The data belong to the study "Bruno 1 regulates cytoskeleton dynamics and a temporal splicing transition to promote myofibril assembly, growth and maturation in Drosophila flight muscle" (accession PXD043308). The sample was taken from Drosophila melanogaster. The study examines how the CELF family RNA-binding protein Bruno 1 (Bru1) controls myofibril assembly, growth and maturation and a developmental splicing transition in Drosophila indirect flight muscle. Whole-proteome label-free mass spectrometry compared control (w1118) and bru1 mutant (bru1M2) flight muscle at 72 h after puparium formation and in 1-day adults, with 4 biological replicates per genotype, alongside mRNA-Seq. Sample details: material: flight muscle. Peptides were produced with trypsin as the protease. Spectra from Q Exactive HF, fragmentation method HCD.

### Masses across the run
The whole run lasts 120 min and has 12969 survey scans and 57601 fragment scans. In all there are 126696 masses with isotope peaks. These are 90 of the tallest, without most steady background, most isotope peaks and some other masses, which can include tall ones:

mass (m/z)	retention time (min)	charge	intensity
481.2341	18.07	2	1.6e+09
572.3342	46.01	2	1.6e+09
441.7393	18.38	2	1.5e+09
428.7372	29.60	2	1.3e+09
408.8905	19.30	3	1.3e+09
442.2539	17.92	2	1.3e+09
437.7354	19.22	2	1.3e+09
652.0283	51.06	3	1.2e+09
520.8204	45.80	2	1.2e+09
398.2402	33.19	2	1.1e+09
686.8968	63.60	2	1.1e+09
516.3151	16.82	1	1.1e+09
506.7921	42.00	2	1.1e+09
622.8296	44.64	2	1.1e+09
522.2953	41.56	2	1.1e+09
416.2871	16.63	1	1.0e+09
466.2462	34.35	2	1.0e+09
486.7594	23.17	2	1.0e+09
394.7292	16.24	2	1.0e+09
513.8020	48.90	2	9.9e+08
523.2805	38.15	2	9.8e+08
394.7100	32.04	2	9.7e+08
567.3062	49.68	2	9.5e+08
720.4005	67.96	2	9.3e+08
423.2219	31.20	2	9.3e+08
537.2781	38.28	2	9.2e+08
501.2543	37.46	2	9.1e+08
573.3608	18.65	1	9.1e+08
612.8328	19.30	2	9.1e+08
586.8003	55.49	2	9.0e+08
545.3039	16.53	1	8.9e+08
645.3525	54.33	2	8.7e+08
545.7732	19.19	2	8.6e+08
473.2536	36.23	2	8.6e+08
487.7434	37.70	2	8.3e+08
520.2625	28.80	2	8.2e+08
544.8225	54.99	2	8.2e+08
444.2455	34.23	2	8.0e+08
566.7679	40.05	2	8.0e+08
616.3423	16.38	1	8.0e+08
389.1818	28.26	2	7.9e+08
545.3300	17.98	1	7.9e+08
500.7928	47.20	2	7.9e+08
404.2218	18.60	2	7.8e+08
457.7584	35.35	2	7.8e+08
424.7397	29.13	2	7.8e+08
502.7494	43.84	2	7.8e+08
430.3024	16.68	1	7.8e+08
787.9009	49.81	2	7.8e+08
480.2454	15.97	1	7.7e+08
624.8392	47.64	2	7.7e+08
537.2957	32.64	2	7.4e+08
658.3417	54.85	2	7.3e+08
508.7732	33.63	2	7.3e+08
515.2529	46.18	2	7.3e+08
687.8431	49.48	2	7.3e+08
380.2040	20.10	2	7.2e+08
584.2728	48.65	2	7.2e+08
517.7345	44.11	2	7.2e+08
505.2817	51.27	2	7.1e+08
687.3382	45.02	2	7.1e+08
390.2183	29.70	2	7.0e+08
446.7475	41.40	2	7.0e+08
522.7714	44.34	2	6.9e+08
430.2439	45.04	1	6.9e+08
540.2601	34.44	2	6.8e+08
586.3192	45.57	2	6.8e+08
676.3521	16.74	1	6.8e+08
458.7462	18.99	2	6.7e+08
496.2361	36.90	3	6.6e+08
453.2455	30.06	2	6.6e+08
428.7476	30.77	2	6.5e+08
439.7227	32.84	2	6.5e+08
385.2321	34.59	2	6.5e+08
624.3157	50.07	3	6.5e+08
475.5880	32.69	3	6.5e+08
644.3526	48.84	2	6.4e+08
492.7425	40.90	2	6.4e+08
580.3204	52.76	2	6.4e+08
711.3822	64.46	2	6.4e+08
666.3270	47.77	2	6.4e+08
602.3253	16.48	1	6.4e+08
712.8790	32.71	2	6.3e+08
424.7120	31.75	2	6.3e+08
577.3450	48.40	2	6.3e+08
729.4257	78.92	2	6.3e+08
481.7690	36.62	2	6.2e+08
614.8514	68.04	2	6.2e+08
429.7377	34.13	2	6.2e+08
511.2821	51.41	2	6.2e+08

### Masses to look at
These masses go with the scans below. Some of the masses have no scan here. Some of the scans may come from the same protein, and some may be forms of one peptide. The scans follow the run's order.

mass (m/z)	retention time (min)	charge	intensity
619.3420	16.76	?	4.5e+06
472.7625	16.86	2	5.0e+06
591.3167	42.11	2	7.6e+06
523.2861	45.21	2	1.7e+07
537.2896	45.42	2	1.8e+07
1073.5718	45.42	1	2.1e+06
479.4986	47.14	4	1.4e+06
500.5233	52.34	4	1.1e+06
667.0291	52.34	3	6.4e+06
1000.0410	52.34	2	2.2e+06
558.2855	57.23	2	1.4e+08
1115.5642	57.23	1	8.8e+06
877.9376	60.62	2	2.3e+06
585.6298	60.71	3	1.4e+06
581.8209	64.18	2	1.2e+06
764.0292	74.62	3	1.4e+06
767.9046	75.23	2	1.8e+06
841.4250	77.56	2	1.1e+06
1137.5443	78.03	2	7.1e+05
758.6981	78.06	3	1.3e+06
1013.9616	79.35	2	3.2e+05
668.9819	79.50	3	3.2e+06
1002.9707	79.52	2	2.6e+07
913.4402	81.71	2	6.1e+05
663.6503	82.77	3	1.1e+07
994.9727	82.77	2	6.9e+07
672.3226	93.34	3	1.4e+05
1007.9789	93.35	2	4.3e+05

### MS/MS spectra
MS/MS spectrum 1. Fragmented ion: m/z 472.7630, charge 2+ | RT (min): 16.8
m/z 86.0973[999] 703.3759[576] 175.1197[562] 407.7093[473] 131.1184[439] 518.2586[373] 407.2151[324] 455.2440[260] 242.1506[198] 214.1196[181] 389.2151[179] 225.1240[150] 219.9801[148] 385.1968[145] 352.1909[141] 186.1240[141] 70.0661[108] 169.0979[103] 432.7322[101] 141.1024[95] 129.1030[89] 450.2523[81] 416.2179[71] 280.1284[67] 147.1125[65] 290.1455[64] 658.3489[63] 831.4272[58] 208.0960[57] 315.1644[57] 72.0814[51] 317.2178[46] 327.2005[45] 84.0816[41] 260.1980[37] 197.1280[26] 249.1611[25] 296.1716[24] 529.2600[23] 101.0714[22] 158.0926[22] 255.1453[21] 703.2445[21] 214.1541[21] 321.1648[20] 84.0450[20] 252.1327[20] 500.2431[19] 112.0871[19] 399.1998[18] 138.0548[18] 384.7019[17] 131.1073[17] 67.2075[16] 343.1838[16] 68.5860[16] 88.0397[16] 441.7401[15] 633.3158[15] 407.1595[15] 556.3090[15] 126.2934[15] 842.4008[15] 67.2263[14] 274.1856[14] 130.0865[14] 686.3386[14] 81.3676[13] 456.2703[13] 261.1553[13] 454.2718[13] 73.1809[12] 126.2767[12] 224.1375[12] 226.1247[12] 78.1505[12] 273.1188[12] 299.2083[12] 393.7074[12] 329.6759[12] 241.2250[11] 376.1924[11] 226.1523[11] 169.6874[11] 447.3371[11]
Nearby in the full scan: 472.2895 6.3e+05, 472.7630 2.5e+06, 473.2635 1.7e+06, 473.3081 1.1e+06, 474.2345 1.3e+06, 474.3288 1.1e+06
Plausible peptides:
1. LQK(+57.02)EVDR - 0.75
Ions assigned: 86.0973 imm(L/I); 703.3759 y5; 175.1197 y1; 407.7093 y6-NH3 2+; 518.2586 y4; 407.2151 y6-H2O 2+; 242.1506 b2; 389.2151 y3; 225.1240 b2-NH3; 352.1909 y5 2+; 416.2179 y6 2+; 290.1455 y2; 831.4272 y6; 315.1644 internal K(+57.02)E; 72.0814 imm(V); 529.2600 internal K(+57.02)EVD; 101.0714 imm(Q); 158.0926 y1-NH3; 214.1541 a2; 84.0450 imm(E-H2O); 500.2431 y4-H2O; 112.0871 imm(R-NH3); 343.1838 y5-H2O 2+; 88.0397 imm(D); 556.3090 b4; 224.1375 b2-H2O; 226.1247 b2-NH3 iso1; 273.1188 y2-NH3

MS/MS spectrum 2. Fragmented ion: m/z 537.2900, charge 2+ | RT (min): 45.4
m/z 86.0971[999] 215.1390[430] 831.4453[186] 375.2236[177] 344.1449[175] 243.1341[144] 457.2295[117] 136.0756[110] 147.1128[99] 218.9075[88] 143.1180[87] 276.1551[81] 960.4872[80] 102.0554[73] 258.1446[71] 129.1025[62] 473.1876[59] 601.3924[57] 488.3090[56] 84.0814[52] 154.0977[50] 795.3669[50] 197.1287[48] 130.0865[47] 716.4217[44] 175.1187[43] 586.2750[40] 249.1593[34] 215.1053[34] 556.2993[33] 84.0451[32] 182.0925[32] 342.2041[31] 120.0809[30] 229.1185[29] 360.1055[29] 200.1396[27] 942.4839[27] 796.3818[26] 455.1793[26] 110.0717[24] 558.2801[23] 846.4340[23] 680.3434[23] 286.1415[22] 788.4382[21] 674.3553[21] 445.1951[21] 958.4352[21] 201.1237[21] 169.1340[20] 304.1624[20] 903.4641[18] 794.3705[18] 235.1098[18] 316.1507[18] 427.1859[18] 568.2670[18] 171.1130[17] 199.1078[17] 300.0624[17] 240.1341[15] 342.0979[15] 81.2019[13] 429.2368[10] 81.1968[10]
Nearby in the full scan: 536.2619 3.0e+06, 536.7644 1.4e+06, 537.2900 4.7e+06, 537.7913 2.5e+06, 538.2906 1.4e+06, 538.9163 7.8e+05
Plausible peptides:
1. LEDDLIVEK - 0.98
Ions assigned: 86.0971 imm(L/I); 215.1390 a2; 831.4453 y7; 375.2236 y3; 344.1449 internal DDL; 243.1341 b2; 457.2295 internal DDLI; 147.1128 y1; 276.1551 y2; 960.4872 y8; 102.0554 imm(E); 258.1446 y2-H2O; 129.1025 y1-H2O; 473.1876 b4; 601.3924 y5; 488.3090 y4; 84.0814 imm(K-NH3); 130.0865 y1-NH3; 716.4217 y6; 586.2750 b5; 84.0451 imm(E-H2O); 342.2041 internal DLI; 229.1185 internal DL; 360.1055 internal EDD; 942.4839 y8-H2O; 455.1793 b4-H2O; 558.2801 a5; 445.1951 a4; 201.1237 internal DL-CO; 568.2670 b5-H2O

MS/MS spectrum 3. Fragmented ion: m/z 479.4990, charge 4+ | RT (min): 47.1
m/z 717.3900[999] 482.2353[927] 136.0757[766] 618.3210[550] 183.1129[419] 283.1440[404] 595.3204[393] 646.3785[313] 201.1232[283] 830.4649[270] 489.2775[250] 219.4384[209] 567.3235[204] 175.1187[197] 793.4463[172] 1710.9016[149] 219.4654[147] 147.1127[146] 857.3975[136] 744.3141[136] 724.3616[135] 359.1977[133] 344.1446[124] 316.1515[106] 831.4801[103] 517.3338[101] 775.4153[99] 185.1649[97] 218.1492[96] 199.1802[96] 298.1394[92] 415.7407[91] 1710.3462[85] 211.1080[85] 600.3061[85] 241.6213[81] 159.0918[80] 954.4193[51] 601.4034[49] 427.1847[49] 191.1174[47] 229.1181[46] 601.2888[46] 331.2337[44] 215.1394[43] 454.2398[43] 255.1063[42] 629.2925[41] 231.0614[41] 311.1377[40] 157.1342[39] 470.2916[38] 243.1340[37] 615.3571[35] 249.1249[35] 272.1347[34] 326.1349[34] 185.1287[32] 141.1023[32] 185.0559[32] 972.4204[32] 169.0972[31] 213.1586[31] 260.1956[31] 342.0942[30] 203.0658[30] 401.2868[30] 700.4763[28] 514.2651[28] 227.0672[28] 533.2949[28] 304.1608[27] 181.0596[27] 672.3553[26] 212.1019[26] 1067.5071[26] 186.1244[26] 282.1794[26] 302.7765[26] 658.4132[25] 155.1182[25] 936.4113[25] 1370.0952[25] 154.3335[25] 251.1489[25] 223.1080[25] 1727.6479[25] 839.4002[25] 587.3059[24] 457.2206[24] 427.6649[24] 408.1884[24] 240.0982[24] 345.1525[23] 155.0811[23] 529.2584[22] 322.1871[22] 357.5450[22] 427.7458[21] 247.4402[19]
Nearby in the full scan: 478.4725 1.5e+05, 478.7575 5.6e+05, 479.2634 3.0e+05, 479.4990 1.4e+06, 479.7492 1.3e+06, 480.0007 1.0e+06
Plausible peptides:
1. EVDRLEDDLIVEK(+57.02)ER - 0.75
Ions assigned: 717.3900 y5; 482.2353 b4-H2O; 618.3210 y4; 595.3204 b5-H2O; 201.1232 a2; 830.4649 y6; 489.2775 y3; 175.1187 y1; 857.3975 b7; 724.3616 b6-H2O; 359.1977 y5 2+; 344.1446 b3; 316.1515 a3; 185.1649 internal IV-CO; 415.7407 y6 2+; 211.1080 b2-H2O; 600.3061 y4-H2O; 241.6213 b4-H2O 2+; 954.4193 b8-H2O; 229.1181 b2; 601.2888 y4-NH3; 215.1394 internal LE-CO; 231.0614 internal DD; 243.1340 internal LE; 272.1347 internal DR; 326.1349 b3-H2O; 972.4204 b8; 213.1586 internal IV; 203.0658 internal DD-CO; 514.2651 internal DRLE; 304.1608 y2; 1067.5071 b9-H2O; 587.3059 y9 2+

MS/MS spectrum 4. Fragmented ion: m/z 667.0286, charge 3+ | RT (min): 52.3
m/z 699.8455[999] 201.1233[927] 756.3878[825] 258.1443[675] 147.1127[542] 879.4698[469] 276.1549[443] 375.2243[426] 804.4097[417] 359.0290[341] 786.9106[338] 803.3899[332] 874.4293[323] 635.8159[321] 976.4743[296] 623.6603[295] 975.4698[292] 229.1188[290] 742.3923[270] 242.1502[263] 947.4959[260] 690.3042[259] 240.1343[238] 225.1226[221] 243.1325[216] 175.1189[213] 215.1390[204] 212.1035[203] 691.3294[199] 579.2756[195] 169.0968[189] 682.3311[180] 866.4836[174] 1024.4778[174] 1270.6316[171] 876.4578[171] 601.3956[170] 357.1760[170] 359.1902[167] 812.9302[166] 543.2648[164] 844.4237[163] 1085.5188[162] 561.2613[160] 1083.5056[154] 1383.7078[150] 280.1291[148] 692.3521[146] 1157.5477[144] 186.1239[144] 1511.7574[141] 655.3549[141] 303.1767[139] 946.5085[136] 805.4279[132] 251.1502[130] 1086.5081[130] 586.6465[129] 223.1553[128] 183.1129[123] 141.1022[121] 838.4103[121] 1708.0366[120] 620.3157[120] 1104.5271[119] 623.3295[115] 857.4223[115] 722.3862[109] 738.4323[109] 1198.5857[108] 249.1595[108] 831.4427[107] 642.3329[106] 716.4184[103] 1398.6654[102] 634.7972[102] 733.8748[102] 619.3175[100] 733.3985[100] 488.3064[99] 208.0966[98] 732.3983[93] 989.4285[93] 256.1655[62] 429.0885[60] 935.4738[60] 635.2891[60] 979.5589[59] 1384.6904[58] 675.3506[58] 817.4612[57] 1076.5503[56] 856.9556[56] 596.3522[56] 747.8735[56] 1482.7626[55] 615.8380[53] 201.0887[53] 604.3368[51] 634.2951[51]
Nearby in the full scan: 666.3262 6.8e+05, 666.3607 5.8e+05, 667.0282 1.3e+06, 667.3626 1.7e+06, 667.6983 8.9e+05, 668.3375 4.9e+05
Compared with scan 2, the neutral mass is about 925.50 Da heavier. The peaks in common include that scan's y1, y2, y3, y4, y5, y6 and y7. Moved by the same mass: scan 2's b5 to 1511.7574 (b12 here).
Plausible peptides:
1. LQK(+57.02)EVDRLEDDLIVEK - 0.90
Ions assigned: 699.8455 b11 2+; 756.3878 b12 2+; 258.1443 y2-H2O; 147.1127 y1; 879.4698 y14 2+; 276.1549 y2; 375.2243 y3; 804.4097 b13-NH3 2+; 786.9106 y13 2+; 242.1502 b2; 225.1226 b2-NH3; 691.3294 b11-NH3 2+; 601.3956 y5; 812.9302 b13 2+; 1511.7574 b12; 586.6465 y14 3+; 722.3862 y12 2+; 831.4427 y7; 642.3329 b10 2+; 716.4184 y6; 488.3064 y4; 747.8735 b12-NH3 2+

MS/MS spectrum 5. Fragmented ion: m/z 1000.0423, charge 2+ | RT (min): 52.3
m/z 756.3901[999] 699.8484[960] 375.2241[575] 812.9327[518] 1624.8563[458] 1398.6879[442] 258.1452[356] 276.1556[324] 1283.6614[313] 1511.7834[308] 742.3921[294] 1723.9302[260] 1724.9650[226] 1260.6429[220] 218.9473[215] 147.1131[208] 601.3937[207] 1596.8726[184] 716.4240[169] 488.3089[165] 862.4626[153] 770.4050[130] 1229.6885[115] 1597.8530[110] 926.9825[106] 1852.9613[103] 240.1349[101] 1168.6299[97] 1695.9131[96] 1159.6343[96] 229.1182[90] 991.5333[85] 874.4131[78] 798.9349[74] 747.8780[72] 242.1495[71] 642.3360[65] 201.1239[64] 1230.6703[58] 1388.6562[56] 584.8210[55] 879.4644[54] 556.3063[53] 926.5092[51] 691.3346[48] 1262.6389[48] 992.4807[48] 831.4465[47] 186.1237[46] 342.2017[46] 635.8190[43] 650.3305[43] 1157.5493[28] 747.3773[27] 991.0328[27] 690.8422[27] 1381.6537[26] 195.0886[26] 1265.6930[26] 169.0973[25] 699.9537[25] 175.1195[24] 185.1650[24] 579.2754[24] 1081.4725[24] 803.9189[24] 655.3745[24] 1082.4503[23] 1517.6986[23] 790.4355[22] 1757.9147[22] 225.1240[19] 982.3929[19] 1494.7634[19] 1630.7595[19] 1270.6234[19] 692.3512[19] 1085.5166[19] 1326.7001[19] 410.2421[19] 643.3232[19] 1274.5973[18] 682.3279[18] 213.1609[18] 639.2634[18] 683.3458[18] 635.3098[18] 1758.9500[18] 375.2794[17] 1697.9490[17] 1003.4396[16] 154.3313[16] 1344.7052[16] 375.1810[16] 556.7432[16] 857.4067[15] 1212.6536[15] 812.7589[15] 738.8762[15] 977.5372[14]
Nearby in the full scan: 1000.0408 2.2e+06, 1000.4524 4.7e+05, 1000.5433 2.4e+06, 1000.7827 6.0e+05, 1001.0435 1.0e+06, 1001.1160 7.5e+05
The same neutral mass as scan 4, in a different charge state and at about the same time. The peaks in common include scan 4's y1, y2, y3, y4, y5, y6, y7 and y14 2+.
Plausible peptides:
1. LQK(+57.02)EVDRLEDDLIVEK - 0.75
Ions assigned: 756.3901 b12 2+; 699.8484 b11 2+; 375.2241 y3; 812.9327 b13 2+; 1624.8563 b13; 1398.6879 b11; 258.1452 y2-H2O; 276.1556 y2; 1283.6614 b10; 1511.7834 b12; 1723.9302 b14; 147.1131 y1; 601.3937 y5; 716.4240 y6; 488.3089 y4; 862.4626 b14 2+; 770.4050 b6; 1229.6885 y10; 926.9825 b15 2+; 1852.9613 b15; 1168.6299 b9; 229.1182 internal EV; 991.5333 parent-NH3 2+; 747.8780 b12-NH3 2+; 242.1495 b2; 642.3360 b10 2+; 201.1239 internal EV-CO; 584.8210 b9 2+; 879.4644 y14 2+; 556.3063 b4; 926.5092 b7; 691.3346 b11-NH3 2+; 831.4465 y7; 342.2017 internal DLI; 747.3773 b12-H2O 2+; 991.0328 parent-H2O 2+; 690.8422 b11-H2O 2+; 1381.6537 b11-NH3; 185.1650 internal IV-CO; 803.9189 b13-H2O 2+; 655.3745 b5; 1757.9147 y14; 225.1240 b2-NH3; 1494.7634 b12-NH3; 1326.7001 y11-H2O; 410.2421 b3-NH3; 213.1609 internal IV; 1344.7052 y11; 1212.6536 y10-NH3

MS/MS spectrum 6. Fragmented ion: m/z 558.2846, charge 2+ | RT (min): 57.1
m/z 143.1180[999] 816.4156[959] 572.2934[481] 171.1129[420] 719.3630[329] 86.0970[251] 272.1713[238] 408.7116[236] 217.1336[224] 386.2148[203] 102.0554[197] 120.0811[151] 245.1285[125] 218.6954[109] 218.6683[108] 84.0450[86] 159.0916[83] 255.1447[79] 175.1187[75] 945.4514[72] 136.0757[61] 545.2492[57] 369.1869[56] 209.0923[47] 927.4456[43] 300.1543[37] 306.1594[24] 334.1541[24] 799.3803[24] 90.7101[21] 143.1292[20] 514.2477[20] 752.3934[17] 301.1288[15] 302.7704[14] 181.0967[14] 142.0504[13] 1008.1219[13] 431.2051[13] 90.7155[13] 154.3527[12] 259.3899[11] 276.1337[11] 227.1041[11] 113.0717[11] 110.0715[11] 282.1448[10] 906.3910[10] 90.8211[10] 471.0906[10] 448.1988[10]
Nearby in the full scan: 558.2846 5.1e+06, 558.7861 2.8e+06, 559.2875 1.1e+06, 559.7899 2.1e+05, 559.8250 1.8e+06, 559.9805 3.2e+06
Plausible peptides:
1. GLEPFWNPR - 0.99
Ions assigned: 143.1180 a2; 816.4156 y6; 572.2934 y4; 171.1129 b2; 719.3630 y5; 86.0970 imm(L/I); 272.1713 y2; 408.7116 y6 2+; 217.1336 internal PF-CO; 386.2148 y3; 102.0554 imm(E); 120.0811 imm(F); 245.1285 internal PF; 84.0450 imm(E-H2O); 159.0916 imm(W); 255.1447 y2-NH3; 175.1187 y1; 945.4514 y7; 545.2492 internal PFWN; 369.1869 y3-NH3; 209.0923 internal EP-H2O; 927.4456 y7-H2O; 300.1543 b3; 306.1594 internal FW-CO; 334.1541 internal FW; 301.1288 internal WN; 431.2051 internal PFW; 227.1041 internal EP; 282.1448 b3-H2O; 448.1988 internal FWN

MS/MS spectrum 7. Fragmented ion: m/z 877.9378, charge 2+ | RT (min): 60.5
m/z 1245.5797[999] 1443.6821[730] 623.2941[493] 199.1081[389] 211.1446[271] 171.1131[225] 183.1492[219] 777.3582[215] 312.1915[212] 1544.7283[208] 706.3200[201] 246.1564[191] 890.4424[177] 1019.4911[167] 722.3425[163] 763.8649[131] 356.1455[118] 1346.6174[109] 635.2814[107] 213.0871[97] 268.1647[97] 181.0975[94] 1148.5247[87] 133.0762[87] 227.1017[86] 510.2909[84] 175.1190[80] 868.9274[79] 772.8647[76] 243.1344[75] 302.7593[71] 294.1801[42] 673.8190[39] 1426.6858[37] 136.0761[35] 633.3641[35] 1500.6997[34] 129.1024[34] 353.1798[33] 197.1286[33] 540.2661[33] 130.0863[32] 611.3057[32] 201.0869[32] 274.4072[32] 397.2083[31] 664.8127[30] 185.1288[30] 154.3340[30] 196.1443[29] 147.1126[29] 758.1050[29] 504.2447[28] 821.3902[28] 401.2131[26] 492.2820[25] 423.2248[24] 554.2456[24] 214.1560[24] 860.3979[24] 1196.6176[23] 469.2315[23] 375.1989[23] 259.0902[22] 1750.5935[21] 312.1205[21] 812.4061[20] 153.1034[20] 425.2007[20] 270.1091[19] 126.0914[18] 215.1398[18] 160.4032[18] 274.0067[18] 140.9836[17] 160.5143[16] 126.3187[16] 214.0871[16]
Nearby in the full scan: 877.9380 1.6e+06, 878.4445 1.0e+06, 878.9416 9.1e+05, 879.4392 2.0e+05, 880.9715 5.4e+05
Plausible peptides:
1. LPTPTPEELAAMEEAR - 0.99
Ions assigned: 1245.5797 y11; 1443.6821 y13; 623.2941 y11 2+; 199.1081 internal PT; 211.1446 b2; 171.1131 internal PT-CO; 183.1492 a2; 777.3582 y7; 312.1915 b3; 1544.7283 y14; 706.3200 y6; 246.1564 y2; 890.4424 y8; 1019.4911 y9; 722.3425 y13 2+; 763.8649 y14-H2O 2+; 356.1455 internal PEE; 1346.6174 y12; 635.2814 y5; 181.0975 internal PT-H2O; 1148.5247 y10; 227.1017 internal PE; 510.2909 b5; 175.1190 y1; 868.9274 parent-H2O 2+; 772.8647 y14 2+; 243.1344 internal EL; 294.1801 b3-H2O; 673.8190 y12 2+; 540.2661 internal PEELA; 611.3057 internal PEELAA; 201.0869 internal EA; 397.2083 internal PTPT; 664.8127 y12-H2O 2+; 185.1288 internal LA; 504.2447 y4; 821.3902 y15 2+; 492.2820 b5-H2O; 554.2456 internal PTPEE; 469.2315 internal PEEL; 375.1989 y3; 425.2007 internal PTPE; 215.1398 internal EL-CO

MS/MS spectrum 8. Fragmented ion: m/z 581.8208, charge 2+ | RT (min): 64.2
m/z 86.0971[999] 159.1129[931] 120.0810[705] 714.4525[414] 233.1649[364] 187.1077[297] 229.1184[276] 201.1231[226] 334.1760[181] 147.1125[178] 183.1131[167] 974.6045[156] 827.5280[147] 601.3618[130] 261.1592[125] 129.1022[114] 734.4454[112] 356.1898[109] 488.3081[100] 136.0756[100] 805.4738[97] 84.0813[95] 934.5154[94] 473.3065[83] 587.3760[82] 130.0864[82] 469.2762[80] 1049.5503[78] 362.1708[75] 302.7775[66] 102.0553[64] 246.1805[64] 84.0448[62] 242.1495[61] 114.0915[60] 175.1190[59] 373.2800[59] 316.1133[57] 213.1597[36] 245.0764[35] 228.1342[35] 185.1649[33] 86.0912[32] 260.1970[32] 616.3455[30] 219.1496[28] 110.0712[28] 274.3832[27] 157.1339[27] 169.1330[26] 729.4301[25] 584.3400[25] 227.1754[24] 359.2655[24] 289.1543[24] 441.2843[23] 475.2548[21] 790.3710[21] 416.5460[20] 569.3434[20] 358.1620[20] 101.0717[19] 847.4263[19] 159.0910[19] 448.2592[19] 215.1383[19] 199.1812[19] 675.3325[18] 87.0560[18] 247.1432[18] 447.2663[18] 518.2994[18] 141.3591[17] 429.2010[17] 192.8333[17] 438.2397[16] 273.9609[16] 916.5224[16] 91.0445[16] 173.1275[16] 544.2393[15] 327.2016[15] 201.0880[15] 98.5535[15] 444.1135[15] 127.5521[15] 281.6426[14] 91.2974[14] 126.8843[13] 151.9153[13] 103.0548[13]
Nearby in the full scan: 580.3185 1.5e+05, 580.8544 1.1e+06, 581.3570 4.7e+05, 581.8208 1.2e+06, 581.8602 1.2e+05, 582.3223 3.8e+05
Plausible peptides:
1. LDEAFVDLIK - 0.99
Ions assigned: 86.0971 imm(L/I); 120.0810 imm(F); 229.1184 b2; 201.1231 a2; 147.1125 y1; 129.1022 y1-H2O; 734.4454 y6; 488.3081 y4; 805.4738 y7; 84.0813 imm(K-NH3); 934.5154 y8; 587.3760 y5; 130.0864 y1-NH3; 1049.5503 y9; 362.1708 internal FVD; 102.0553 imm(E); 84.0448 imm(E-H2O); 373.2800 y3; 316.1133 internal DEA; 260.1970 y2; 475.2548 internal FVDL; 790.3710 b7; 358.1620 b3; 675.3325 b6; 429.2010 b4; 916.5224 y8-H2O

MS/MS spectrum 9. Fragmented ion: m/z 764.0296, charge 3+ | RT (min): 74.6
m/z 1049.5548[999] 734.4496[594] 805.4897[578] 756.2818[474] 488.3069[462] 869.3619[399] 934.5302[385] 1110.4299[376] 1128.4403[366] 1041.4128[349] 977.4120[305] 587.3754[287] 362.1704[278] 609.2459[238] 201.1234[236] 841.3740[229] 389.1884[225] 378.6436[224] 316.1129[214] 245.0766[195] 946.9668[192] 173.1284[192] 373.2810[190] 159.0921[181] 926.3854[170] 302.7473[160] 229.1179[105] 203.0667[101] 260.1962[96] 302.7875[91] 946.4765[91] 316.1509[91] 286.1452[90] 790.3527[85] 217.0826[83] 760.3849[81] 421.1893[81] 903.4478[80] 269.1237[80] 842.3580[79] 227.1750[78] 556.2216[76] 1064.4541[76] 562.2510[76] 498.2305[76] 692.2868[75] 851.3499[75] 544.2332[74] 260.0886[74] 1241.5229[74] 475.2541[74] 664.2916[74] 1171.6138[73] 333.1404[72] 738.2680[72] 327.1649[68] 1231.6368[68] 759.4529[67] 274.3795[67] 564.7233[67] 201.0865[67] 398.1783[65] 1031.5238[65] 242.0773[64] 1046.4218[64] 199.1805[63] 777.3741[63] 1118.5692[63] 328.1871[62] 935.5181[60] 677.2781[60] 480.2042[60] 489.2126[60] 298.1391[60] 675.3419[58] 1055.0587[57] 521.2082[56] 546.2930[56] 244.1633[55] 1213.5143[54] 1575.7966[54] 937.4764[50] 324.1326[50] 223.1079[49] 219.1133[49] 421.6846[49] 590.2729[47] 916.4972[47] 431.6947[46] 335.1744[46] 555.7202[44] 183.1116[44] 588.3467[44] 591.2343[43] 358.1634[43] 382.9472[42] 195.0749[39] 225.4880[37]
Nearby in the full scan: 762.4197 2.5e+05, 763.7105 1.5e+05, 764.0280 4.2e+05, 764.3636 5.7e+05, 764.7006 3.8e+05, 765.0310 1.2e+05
Relative to scan 8, this peptide measures about 1127.44 Da heavier. Shared peaks include that scan's y2, y3, y4, y5, y6, y7, y8 and y9.
Plausible peptides:
1. ERYC(+57.02)M(+15.99)IGDSLDEAFVDLIK - 0.99
Ions assigned: 1049.5548 y9; 734.4496 y6; 805.4897 y7; 756.2818 b5; 488.3069 y4; 869.3619 b6; 934.5302 y8; 1110.4299 b9-H2O; 1128.4403 b9; 1041.4128 b8; 977.4120 b8-CH4SO; 587.3754 y5; 362.1704 internal FVD; 609.2459 b4; 201.1234 internal SL; 841.3740 a6; 378.6436 b5 2+; 316.1129 internal DEA; 245.0766 internal DE; 173.1284 internal SL-CO; 373.2810 y3; 926.3854 b7; 229.1179 internal LD; 203.0667 internal DS; 260.1962 y2; 316.1509 internal DSL; 217.0826 internal DE-CO; 269.1237 b2-NH3; 227.1750 internal LI; 556.2216 b9-NH3 2+; 692.2868 b5-CH4SO; 851.3499 b6-H2O; 260.0886 internal GDS; 1241.5229 b10; 475.2541 internal FVDL; 738.2680 b5-H2O; 564.7233 b9 2+; 201.0865 internal EA; 242.0773 internal GDS-H2O; 199.1805 internal LI-CO; 328.1871 internal VDL; 480.2042 internal RYC(+57.02); 298.1391 internal DSL-H2O; 521.2082 b8 2+; 219.1133 internal AF; 555.7202 b9-H2O 2+; 183.1116 internal SL-H2O; 591.2343 b4-H2O; 358.1634 internal LDE

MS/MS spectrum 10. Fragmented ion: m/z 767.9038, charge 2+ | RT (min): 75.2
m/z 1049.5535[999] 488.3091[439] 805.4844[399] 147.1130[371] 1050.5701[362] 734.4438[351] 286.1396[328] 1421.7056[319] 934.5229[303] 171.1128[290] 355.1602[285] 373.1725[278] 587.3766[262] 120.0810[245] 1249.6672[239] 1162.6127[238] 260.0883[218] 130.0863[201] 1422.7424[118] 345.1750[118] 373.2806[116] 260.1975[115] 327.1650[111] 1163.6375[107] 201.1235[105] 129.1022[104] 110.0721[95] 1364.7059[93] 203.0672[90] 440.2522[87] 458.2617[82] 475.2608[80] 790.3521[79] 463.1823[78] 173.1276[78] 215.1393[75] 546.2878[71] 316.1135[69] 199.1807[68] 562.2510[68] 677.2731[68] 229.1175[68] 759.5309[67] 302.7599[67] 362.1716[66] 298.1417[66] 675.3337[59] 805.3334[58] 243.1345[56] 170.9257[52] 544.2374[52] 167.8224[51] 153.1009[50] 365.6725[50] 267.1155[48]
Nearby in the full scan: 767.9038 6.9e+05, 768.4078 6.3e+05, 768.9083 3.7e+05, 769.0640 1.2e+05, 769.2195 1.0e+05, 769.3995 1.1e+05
Against scan 8, the neutral mass is about 372.17 Da heavier. Shared peaks include that scan's y2, y3, y4, y5, y6, y7, y8 and y9.
Plausible peptides:
1. IGDSLDEAFVDLIK - 0.99
Ions assigned: 1049.5535 y9; 488.3091 y4; 805.4844 y7; 147.1130 y1; 734.4438 y6; 286.1396 b3; 1421.7056 y13; 934.5229 y8; 171.1128 b2; 355.1602 b4-H2O; 373.1725 b4; 587.3766 y5; 120.0810 imm(F); 1249.6672 y11; 260.0883 internal GDS; 130.0863 y1-NH3; 345.1750 a4; 373.2806 y3; 260.1975 y2; 201.1235 internal SL; 129.1022 y1-H2O; 1364.7059 y12; 203.0672 internal DS; 463.1823 internal DEAF; 173.1276 internal SL-CO; 316.1135 internal DEA; 229.1175 internal LD; 362.1716 internal FVD; 153.1009 b2-H2O

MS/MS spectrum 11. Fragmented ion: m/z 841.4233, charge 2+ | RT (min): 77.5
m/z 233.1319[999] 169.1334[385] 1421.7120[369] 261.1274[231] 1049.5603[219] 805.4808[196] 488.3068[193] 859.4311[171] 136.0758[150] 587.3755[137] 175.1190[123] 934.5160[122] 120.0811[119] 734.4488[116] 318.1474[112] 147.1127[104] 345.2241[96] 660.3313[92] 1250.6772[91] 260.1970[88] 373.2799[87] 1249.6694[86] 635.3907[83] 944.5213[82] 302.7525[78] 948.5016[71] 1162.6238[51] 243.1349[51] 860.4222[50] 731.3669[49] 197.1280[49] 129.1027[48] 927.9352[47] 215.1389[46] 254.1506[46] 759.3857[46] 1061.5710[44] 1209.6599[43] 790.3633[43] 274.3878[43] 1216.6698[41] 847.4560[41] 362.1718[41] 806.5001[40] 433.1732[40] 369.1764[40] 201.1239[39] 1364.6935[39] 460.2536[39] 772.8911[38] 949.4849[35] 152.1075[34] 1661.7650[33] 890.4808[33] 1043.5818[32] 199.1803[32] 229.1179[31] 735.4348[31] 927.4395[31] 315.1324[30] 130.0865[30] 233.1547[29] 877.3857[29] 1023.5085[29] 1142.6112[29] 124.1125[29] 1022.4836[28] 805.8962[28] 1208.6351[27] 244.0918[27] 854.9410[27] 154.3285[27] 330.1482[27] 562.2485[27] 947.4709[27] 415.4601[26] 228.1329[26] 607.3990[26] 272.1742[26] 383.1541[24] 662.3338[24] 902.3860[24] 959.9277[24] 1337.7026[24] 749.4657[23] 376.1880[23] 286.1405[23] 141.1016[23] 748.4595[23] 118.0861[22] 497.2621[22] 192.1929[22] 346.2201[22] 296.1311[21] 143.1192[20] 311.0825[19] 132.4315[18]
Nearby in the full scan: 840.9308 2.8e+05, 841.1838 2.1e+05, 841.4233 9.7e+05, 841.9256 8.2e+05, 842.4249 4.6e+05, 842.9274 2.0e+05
Relative to scan 9, this peptide measures about 608.23 Da lighter. The peaks in common include scan 9's y2, y3, y4, y5, y6, y7, y8 and y9. Shifted by that mass: scan 9's b6 to 261.1274 (b2 here), b7 to 318.1474 (b3 here), b8 to 433.1732 (b4 here).
Plausible peptides:
1. M(+15.99)IGDSLDEAFVDLIK - 0.99
Ions assigned: 233.1319 a2; 1421.7120 y13; 261.1274 b2; 1049.5603 y9; 805.4808 y7; 488.3068 y4; 587.3755 y5; 934.5160 y8; 120.0811 imm(F); 734.4488 y6; 318.1474 b3; 147.1127 y1; 1250.6772 y11 iso1; 260.1970 y2; 373.2799 y3; 1249.6694 y11; 1162.6238 y10; 197.1280 b2-CH4SO; 129.1027 y1-H2O; 254.1506 b3-CH4SO; 759.3857 y14-NH3 2+; 362.1718 internal FVD; 433.1732 b4; 369.1764 b4-CH4SO; 201.1239 internal SL; 1364.6935 y12; 229.1179 internal LD; 130.0865 y1-NH3; 286.1405 internal IGD

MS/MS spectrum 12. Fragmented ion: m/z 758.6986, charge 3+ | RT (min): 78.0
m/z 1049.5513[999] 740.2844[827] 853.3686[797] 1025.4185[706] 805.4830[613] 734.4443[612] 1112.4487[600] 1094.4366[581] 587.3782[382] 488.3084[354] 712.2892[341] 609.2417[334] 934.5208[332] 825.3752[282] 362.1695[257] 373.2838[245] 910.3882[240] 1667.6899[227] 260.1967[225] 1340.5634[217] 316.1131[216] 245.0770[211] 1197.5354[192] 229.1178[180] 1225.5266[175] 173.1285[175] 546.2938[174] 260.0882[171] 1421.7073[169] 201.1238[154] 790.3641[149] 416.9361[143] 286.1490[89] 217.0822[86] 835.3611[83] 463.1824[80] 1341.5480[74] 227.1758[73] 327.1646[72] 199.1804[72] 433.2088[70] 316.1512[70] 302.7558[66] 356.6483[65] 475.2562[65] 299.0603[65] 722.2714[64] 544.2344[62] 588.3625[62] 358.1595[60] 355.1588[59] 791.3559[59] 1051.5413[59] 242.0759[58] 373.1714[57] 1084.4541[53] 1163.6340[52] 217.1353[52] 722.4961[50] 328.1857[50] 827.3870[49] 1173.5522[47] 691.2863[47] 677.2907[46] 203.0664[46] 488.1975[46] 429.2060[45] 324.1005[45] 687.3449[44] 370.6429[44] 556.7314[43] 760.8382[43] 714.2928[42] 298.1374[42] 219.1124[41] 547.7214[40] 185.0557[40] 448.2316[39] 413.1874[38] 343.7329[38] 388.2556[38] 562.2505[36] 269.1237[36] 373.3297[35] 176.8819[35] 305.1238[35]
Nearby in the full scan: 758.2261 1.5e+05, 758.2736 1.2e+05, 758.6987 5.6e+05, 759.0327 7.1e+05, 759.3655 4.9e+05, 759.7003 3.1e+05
Relative to scan 9, this peptide measures about 15.99 Da lighter. Shared peaks include that scan's y2, y3, y4, y5, y6, y7, y8 and y9. Shifted by that mass, divided by the ion's charge: that scan's b5 to 740.2844, b5 2+ to 370.6429, b6 to 853.3686, b7 to 910.3882, b8 to 1025.4185.
Plausible peptides:
1. ERYC(+57.02)MIGDSLDEAFVDLIK - 0.99
Ions assigned: 1049.5513 y9; 740.2844 b5; 853.3686 b6; 1025.4185 b8; 805.4830 y7; 734.4443 y6; 1112.4487 b9; 1094.4366 b9-H2O; 587.3782 y5; 488.3084 y4; 712.2892 a5; 609.2417 b4; 934.5208 y8; 825.3752 a6; 362.1695 internal FVD; 373.2838 y3; 910.3882 b7; 260.1967 y2; 1340.5634 b11; 316.1131 internal DEA; 245.0770 internal DE; 1197.5354 a10; 229.1178 internal LD; 1225.5266 b10; 173.1285 internal SL-CO; 260.0882 internal GDS; 1421.7073 y13; 201.1238 internal SL; 286.1490 b2; 217.0822 internal DE-CO; 835.3611 b6-H2O; 463.1824 internal DEAF; 227.1758 internal LI; 199.1804 internal LI-CO; 433.2088 internal AFVD; 316.1512 internal DSL; 475.2562 internal FVDL; 722.2714 b5-H2O; 358.1595 internal LDE; 242.0759 internal GDS-H2O; 373.1714 internal IGDS; 1084.4541 a9; 328.1857 internal VDL; 203.0664 internal DS; 324.1005 internal YC(+57.02); 370.6429 b5 2+; 556.7314 b9 2+; 298.1374 internal DSL-H2O; 219.1124 internal AF; 547.7214 b9-H2O 2+; 185.0557 internal DS-H2O; 269.1237 b2-NH3; 305.1238 b4 2+

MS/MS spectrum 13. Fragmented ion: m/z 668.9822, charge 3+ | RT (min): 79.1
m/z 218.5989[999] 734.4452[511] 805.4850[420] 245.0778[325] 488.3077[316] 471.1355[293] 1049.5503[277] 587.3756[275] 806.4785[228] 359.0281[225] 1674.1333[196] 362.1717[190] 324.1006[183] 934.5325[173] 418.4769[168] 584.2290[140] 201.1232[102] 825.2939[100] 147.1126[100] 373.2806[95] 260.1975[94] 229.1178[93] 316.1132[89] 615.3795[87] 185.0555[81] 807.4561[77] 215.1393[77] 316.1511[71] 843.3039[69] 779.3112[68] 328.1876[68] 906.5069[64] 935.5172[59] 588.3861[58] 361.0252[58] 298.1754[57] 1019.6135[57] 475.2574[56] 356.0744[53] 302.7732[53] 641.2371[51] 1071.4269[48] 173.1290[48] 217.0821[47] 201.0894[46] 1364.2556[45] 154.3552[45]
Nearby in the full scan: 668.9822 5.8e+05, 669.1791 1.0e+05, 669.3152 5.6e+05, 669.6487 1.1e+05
Relative to scan 9, the neutral mass is about 285.14 Da lighter. The peaks in common include that scan's y2, y3, y4, y5, y6, y7, y8 and y9. Moved by the same mass: that scan's b4 to 324.1006 (b2 here), b5 to 471.1355 (b3 here), b6 to 584.2290 (b4 here), b7 to 641.2371 (b5 here), b9 to 843.3039 (b7 here).
Plausible peptides:
1. YC(+57.02)M(+15.99)IGDSLDEAFVDLIK - 0.99
Ions assigned: 734.4452 y6; 805.4850 y7; 245.0778 internal DE; 488.3077 y4; 471.1355 b3; 1049.5503 y9; 587.3756 y5; 362.1717 internal FVD; 324.1006 b2; 934.5325 y8; 584.2290 b4; 201.1232 internal SL; 825.2939 b7-H2O; 147.1126 y1; 373.2806 y3; 260.1975 y2; 229.1178 internal LD; 316.1132 internal DEA; 316.1511 internal DSL; 843.3039 b7; 328.1876 internal VDL; 475.2574 internal FVDL; 641.2371 b5; 1071.4269 b9; 173.1290 internal SL-CO; 217.0821 internal DE-CO

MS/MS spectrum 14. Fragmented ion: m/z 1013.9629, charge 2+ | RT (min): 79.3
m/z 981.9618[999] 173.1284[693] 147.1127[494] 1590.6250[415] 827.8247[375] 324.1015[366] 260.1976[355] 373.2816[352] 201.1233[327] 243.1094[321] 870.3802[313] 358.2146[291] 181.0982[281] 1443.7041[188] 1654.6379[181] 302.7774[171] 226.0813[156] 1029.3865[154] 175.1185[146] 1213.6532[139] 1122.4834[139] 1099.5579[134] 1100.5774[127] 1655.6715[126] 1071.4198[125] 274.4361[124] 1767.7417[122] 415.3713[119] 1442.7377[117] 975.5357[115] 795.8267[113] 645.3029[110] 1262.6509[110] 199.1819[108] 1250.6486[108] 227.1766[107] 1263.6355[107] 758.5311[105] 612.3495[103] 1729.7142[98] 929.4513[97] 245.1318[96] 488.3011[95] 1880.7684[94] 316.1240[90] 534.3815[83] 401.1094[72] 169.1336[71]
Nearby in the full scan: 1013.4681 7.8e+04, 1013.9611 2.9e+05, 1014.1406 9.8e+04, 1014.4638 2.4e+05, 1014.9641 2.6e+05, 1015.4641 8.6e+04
Plausible peptides:
1. YC(+57.02)M(+15.99)IGDSLDEAFVDLIK + a sodium ion in place of a proton (+21.982 Da) (site open) - 0.40
Ions assigned: 981.9618 parent-CH4SO 2+; 147.1127 y1; 324.1015 b2; 260.1976 y2; 373.2816 y3; 1443.7041 y13; 1654.6379 b14; 1071.4198 b9; 1767.7417 b15; 488.3011 y4

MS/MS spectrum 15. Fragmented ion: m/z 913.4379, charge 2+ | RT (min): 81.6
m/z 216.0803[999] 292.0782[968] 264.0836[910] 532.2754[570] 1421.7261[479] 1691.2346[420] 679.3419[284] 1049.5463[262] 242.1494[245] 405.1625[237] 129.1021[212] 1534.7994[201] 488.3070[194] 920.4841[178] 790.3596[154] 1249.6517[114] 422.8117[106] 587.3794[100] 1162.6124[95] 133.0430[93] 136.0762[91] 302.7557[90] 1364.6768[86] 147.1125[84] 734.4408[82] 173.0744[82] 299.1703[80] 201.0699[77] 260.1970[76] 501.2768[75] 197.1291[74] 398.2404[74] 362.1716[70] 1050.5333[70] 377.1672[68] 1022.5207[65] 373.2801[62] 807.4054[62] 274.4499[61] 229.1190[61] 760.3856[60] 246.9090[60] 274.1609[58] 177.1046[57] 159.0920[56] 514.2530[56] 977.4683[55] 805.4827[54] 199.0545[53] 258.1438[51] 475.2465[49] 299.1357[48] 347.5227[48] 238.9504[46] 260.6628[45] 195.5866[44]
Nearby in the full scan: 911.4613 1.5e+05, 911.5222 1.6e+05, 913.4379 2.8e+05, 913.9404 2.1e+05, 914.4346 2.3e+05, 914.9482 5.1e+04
Against scan 10, this peptide measures about 291.07 Da heavier. Shared peaks include scan 10's y4, y5, y6, y7, y9, y11, y12 and y13.
Plausible peptides:
1. C(+57.02)MIGDSLDEAFVDLIK - 0.99
Ions assigned: 292.0782 b2; 264.0836 a2; 1421.7261 y13; 1049.5463 y9; 405.1625 b3; 129.1021 y1-H2O; 1534.7994 y14; 488.3070 y4; 1249.6517 y11; 587.3794 y5; 1162.6124 y10; 133.0430 a1; 1364.6768 y12; 147.1125 y1; 734.4408 y6; 260.1970 y2; 362.1716 internal FVD; 377.1672 a3; 373.2801 y3; 229.1190 internal LD; 805.4827 y7

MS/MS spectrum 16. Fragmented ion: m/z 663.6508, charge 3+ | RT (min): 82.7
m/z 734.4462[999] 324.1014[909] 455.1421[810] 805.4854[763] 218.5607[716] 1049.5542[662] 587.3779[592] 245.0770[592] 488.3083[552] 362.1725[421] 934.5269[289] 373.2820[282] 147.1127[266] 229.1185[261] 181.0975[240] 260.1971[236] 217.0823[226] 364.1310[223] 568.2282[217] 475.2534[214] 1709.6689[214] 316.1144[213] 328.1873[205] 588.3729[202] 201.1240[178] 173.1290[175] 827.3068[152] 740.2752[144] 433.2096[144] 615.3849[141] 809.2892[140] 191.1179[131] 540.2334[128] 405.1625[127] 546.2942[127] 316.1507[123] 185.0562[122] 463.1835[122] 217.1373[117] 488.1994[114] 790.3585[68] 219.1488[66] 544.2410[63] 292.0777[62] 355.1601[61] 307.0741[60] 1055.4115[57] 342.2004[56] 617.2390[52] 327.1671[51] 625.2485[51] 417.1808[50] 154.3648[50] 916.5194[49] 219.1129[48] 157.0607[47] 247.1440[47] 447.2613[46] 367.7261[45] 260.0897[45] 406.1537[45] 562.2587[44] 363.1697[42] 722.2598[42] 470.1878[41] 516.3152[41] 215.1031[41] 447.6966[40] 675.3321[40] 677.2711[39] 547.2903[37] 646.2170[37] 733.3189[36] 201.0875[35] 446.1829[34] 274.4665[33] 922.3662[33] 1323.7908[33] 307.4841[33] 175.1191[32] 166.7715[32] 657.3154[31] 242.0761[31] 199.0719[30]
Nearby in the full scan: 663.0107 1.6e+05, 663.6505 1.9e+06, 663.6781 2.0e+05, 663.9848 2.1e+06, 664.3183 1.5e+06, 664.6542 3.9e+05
Relative to scan 13, this peptide measures about 15.99 Da lighter. Shared peaks include that scan's y2, y3, y4, y5, y6, y7, y8 and y9. Shifted by that mass: that scan's b3 to 455.1421, b4 to 568.2282, b5 to 625.2485, b7 to 827.3068, b9 to 1055.4115.
Plausible peptides:
1. YC(+57.02)MIGDSLDEAFVDLIK - 0.99
Ions assigned: 734.4462 y6; 324.1014 b2; 455.1421 b3; 805.4854 y7; 1049.5542 y9; 587.3779 y5; 245.0770 internal DE; 488.3083 y4; 362.1725 internal FVD; 934.5269 y8; 373.2820 y3; 147.1127 y1; 229.1185 internal LD; 260.1971 y2; 217.0823 internal DE-CO; 568.2282 b4; 475.2534 internal FVDL; 316.1144 internal DEA; 328.1873 internal VDL; 201.1240 internal SL; 173.1290 internal SL-CO; 827.3068 b7; 740.2752 b6; 433.2096 internal AFVD; 809.2892 b7-H2O; 191.1179 internal AF-CO; 540.2334 a4; 405.1625 internal C(+57.02)MI; 316.1507 internal DSL; 463.1835 internal DEAF; 219.1488 internal FV-CO; 292.0777 internal C(+57.02)M; 1055.4115 b9; 342.2004 internal DLI; 625.2485 b5; 417.1808 internal MIGD; 916.5194 y8-H2O; 219.1129 internal AF; 247.1440 internal FV; 367.7261 y6 2+; 260.0897 internal GDS; 722.2598 b6-H2O; 215.1031 internal VD; 201.0875 internal EA; 242.0761 internal GDS-H2O

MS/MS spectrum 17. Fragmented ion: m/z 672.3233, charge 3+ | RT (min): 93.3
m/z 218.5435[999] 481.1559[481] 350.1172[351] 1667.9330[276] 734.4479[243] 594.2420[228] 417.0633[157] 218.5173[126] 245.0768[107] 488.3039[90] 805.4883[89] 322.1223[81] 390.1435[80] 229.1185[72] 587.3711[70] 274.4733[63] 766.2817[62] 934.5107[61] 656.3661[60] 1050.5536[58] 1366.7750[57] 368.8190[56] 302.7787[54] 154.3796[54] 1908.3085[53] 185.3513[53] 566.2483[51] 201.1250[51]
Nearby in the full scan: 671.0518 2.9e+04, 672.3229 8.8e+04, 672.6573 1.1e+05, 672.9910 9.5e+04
Against scan 16, this peptide measures about 26.02 Da heavier. Recurring here: that scan's y4, y5, y6, y7 and y8. Shifted by that mass: scan 16's b2 to 350.1172, b3 to 481.1559, b4 to 594.2420, b6 to 766.2817.
Plausible peptides:
1. (+26.02)-YC(+57.02)MIGDSLDEAFVDLIK - 0.90
Ions assigned: 481.1559 b3; 350.1172 b2; 734.4479 y6; 594.2420 b4; 245.0768 internal DE; 488.3039 y4; 805.4883 y7; 322.1223 a2; 229.1185 internal LD; 587.3711 y5; 766.2817 b6; 934.5107 y8; 566.2483 a4

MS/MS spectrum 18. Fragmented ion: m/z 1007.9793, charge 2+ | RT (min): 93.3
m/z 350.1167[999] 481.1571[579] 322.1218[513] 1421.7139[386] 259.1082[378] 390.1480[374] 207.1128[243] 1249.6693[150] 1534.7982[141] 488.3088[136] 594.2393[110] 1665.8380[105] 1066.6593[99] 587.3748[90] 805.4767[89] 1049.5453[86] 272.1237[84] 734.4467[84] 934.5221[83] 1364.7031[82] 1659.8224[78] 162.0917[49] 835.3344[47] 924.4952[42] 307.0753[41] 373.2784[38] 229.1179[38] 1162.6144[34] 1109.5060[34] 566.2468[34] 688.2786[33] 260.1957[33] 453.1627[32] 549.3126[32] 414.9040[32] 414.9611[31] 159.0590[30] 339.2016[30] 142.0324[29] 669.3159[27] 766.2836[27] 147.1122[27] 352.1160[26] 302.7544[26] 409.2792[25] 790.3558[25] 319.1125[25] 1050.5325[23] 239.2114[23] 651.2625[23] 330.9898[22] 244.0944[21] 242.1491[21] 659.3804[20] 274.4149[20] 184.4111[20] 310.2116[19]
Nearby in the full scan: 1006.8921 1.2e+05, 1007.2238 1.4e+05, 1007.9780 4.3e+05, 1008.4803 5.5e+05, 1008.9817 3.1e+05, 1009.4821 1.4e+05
The same neutral mass as scan 17, in a different charge state and at about the same time. Recurring here: scan 17's b3, b4, b6, y4, y5, y6, y7 and y8.
Plausible peptides:
1. (+26.02)-YC(+57.02)MIGDSLDEAFVDLIK - 0.90
Ions assigned: 350.1167 b2; 481.1571 b3; 322.1218 a2; 1421.7139 y13; 1249.6693 y11; 1534.7982 y14; 488.3088 y4; 594.2393 b4; 1665.8380 y15; 587.3748 y5; 805.4767 y7; 1049.5453 y9; 734.4467 y6; 934.5221 y8; 1364.7031 y12; 162.0917 a1; 373.2784 y3; 229.1179 internal LD; 566.2468 a4; 260.1957 y2; 453.1627 a3; 766.2836 b6; 147.1122 y1; 651.2625 b5

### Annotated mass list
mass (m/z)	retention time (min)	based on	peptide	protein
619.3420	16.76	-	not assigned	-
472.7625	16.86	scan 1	LQK(+57.02)EVDR (uncertain)	Tm1 (or a close relative), if the peptide is right
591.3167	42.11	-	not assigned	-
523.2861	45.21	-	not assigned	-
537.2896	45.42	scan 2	LEDDLIVEK	Tm1
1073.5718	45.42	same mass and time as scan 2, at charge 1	LEDDLIVEK	Tm1
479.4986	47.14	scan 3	EVDRLEDDLIVEK(+57.02)ER (uncertain)	Tm1, if the peptide is right
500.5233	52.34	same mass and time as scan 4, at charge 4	LQK(+57.02)EVDRLEDDLIVEK	Tm1
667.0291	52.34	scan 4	LQK(+57.02)EVDRLEDDLIVEK	Tm1
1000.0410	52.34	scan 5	LQK(+57.02)EVDRLEDDLIVEK (uncertain)	Tm1, if the peptide is right
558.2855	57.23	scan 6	GLEPFWNPR	Tm1
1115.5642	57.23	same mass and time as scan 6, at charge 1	GLEPFWNPR	Tm1
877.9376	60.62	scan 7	LPTPTPEELAAMEEAR	Tm1
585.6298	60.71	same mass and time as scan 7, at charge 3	LPTPTPEELAAMEEAR	Tm1
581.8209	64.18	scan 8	LDEAFVDLIK	Tm1
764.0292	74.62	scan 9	ERYC(+57.02)M(+15.99)IGDSLDEAFVDLIK	Tm1
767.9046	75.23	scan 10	IGDSLDEAFVDLIK	Tm1
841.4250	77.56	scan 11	M(+15.99)IGDSLDEAFVDLIK	Tm1
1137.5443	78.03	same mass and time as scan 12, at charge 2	ERYC(+57.02)MIGDSLDEAFVDLIK	Tm1
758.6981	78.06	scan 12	ERYC(+57.02)MIGDSLDEAFVDLIK	Tm1
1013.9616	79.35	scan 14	YC(+57.02)M(+15.99)IGDSLDEAFVDLIK with a sodium ion in place of a proton (+21.982 Da); the site is not settled (only a guess)	Tm1, if the peptide is right
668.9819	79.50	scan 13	YC(+57.02)M(+15.99)IGDSLDEAFVDLIK	Tm1
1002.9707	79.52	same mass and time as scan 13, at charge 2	YC(+57.02)M(+15.99)IGDSLDEAFVDLIK	Tm1
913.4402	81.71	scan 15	C(+57.02)MIGDSLDEAFVDLIK	Tm1
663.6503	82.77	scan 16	YC(+57.02)MIGDSLDEAFVDLIK	Tm1
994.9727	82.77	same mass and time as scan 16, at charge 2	YC(+57.02)MIGDSLDEAFVDLIK	Tm1
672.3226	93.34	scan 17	(+26.02)-YC(+57.02)MIGDSLDEAFVDLIK	Tm1
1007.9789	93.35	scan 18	(+26.02)-YC(+57.02)MIGDSLDEAFVDLIK	Tm1

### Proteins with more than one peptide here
- Scans 2, 4, 6, 7, 8, 9, 10, 11, 12, 13, 15, 16, 17 and 18: 10 peptides of Tropomyosin-1, isoforms 33/34 (Tm1, P49455). These scans cover residues 249-292 and 301-316 of its 518 residues. Scans 1, 3, 5 and 14 may belong here too.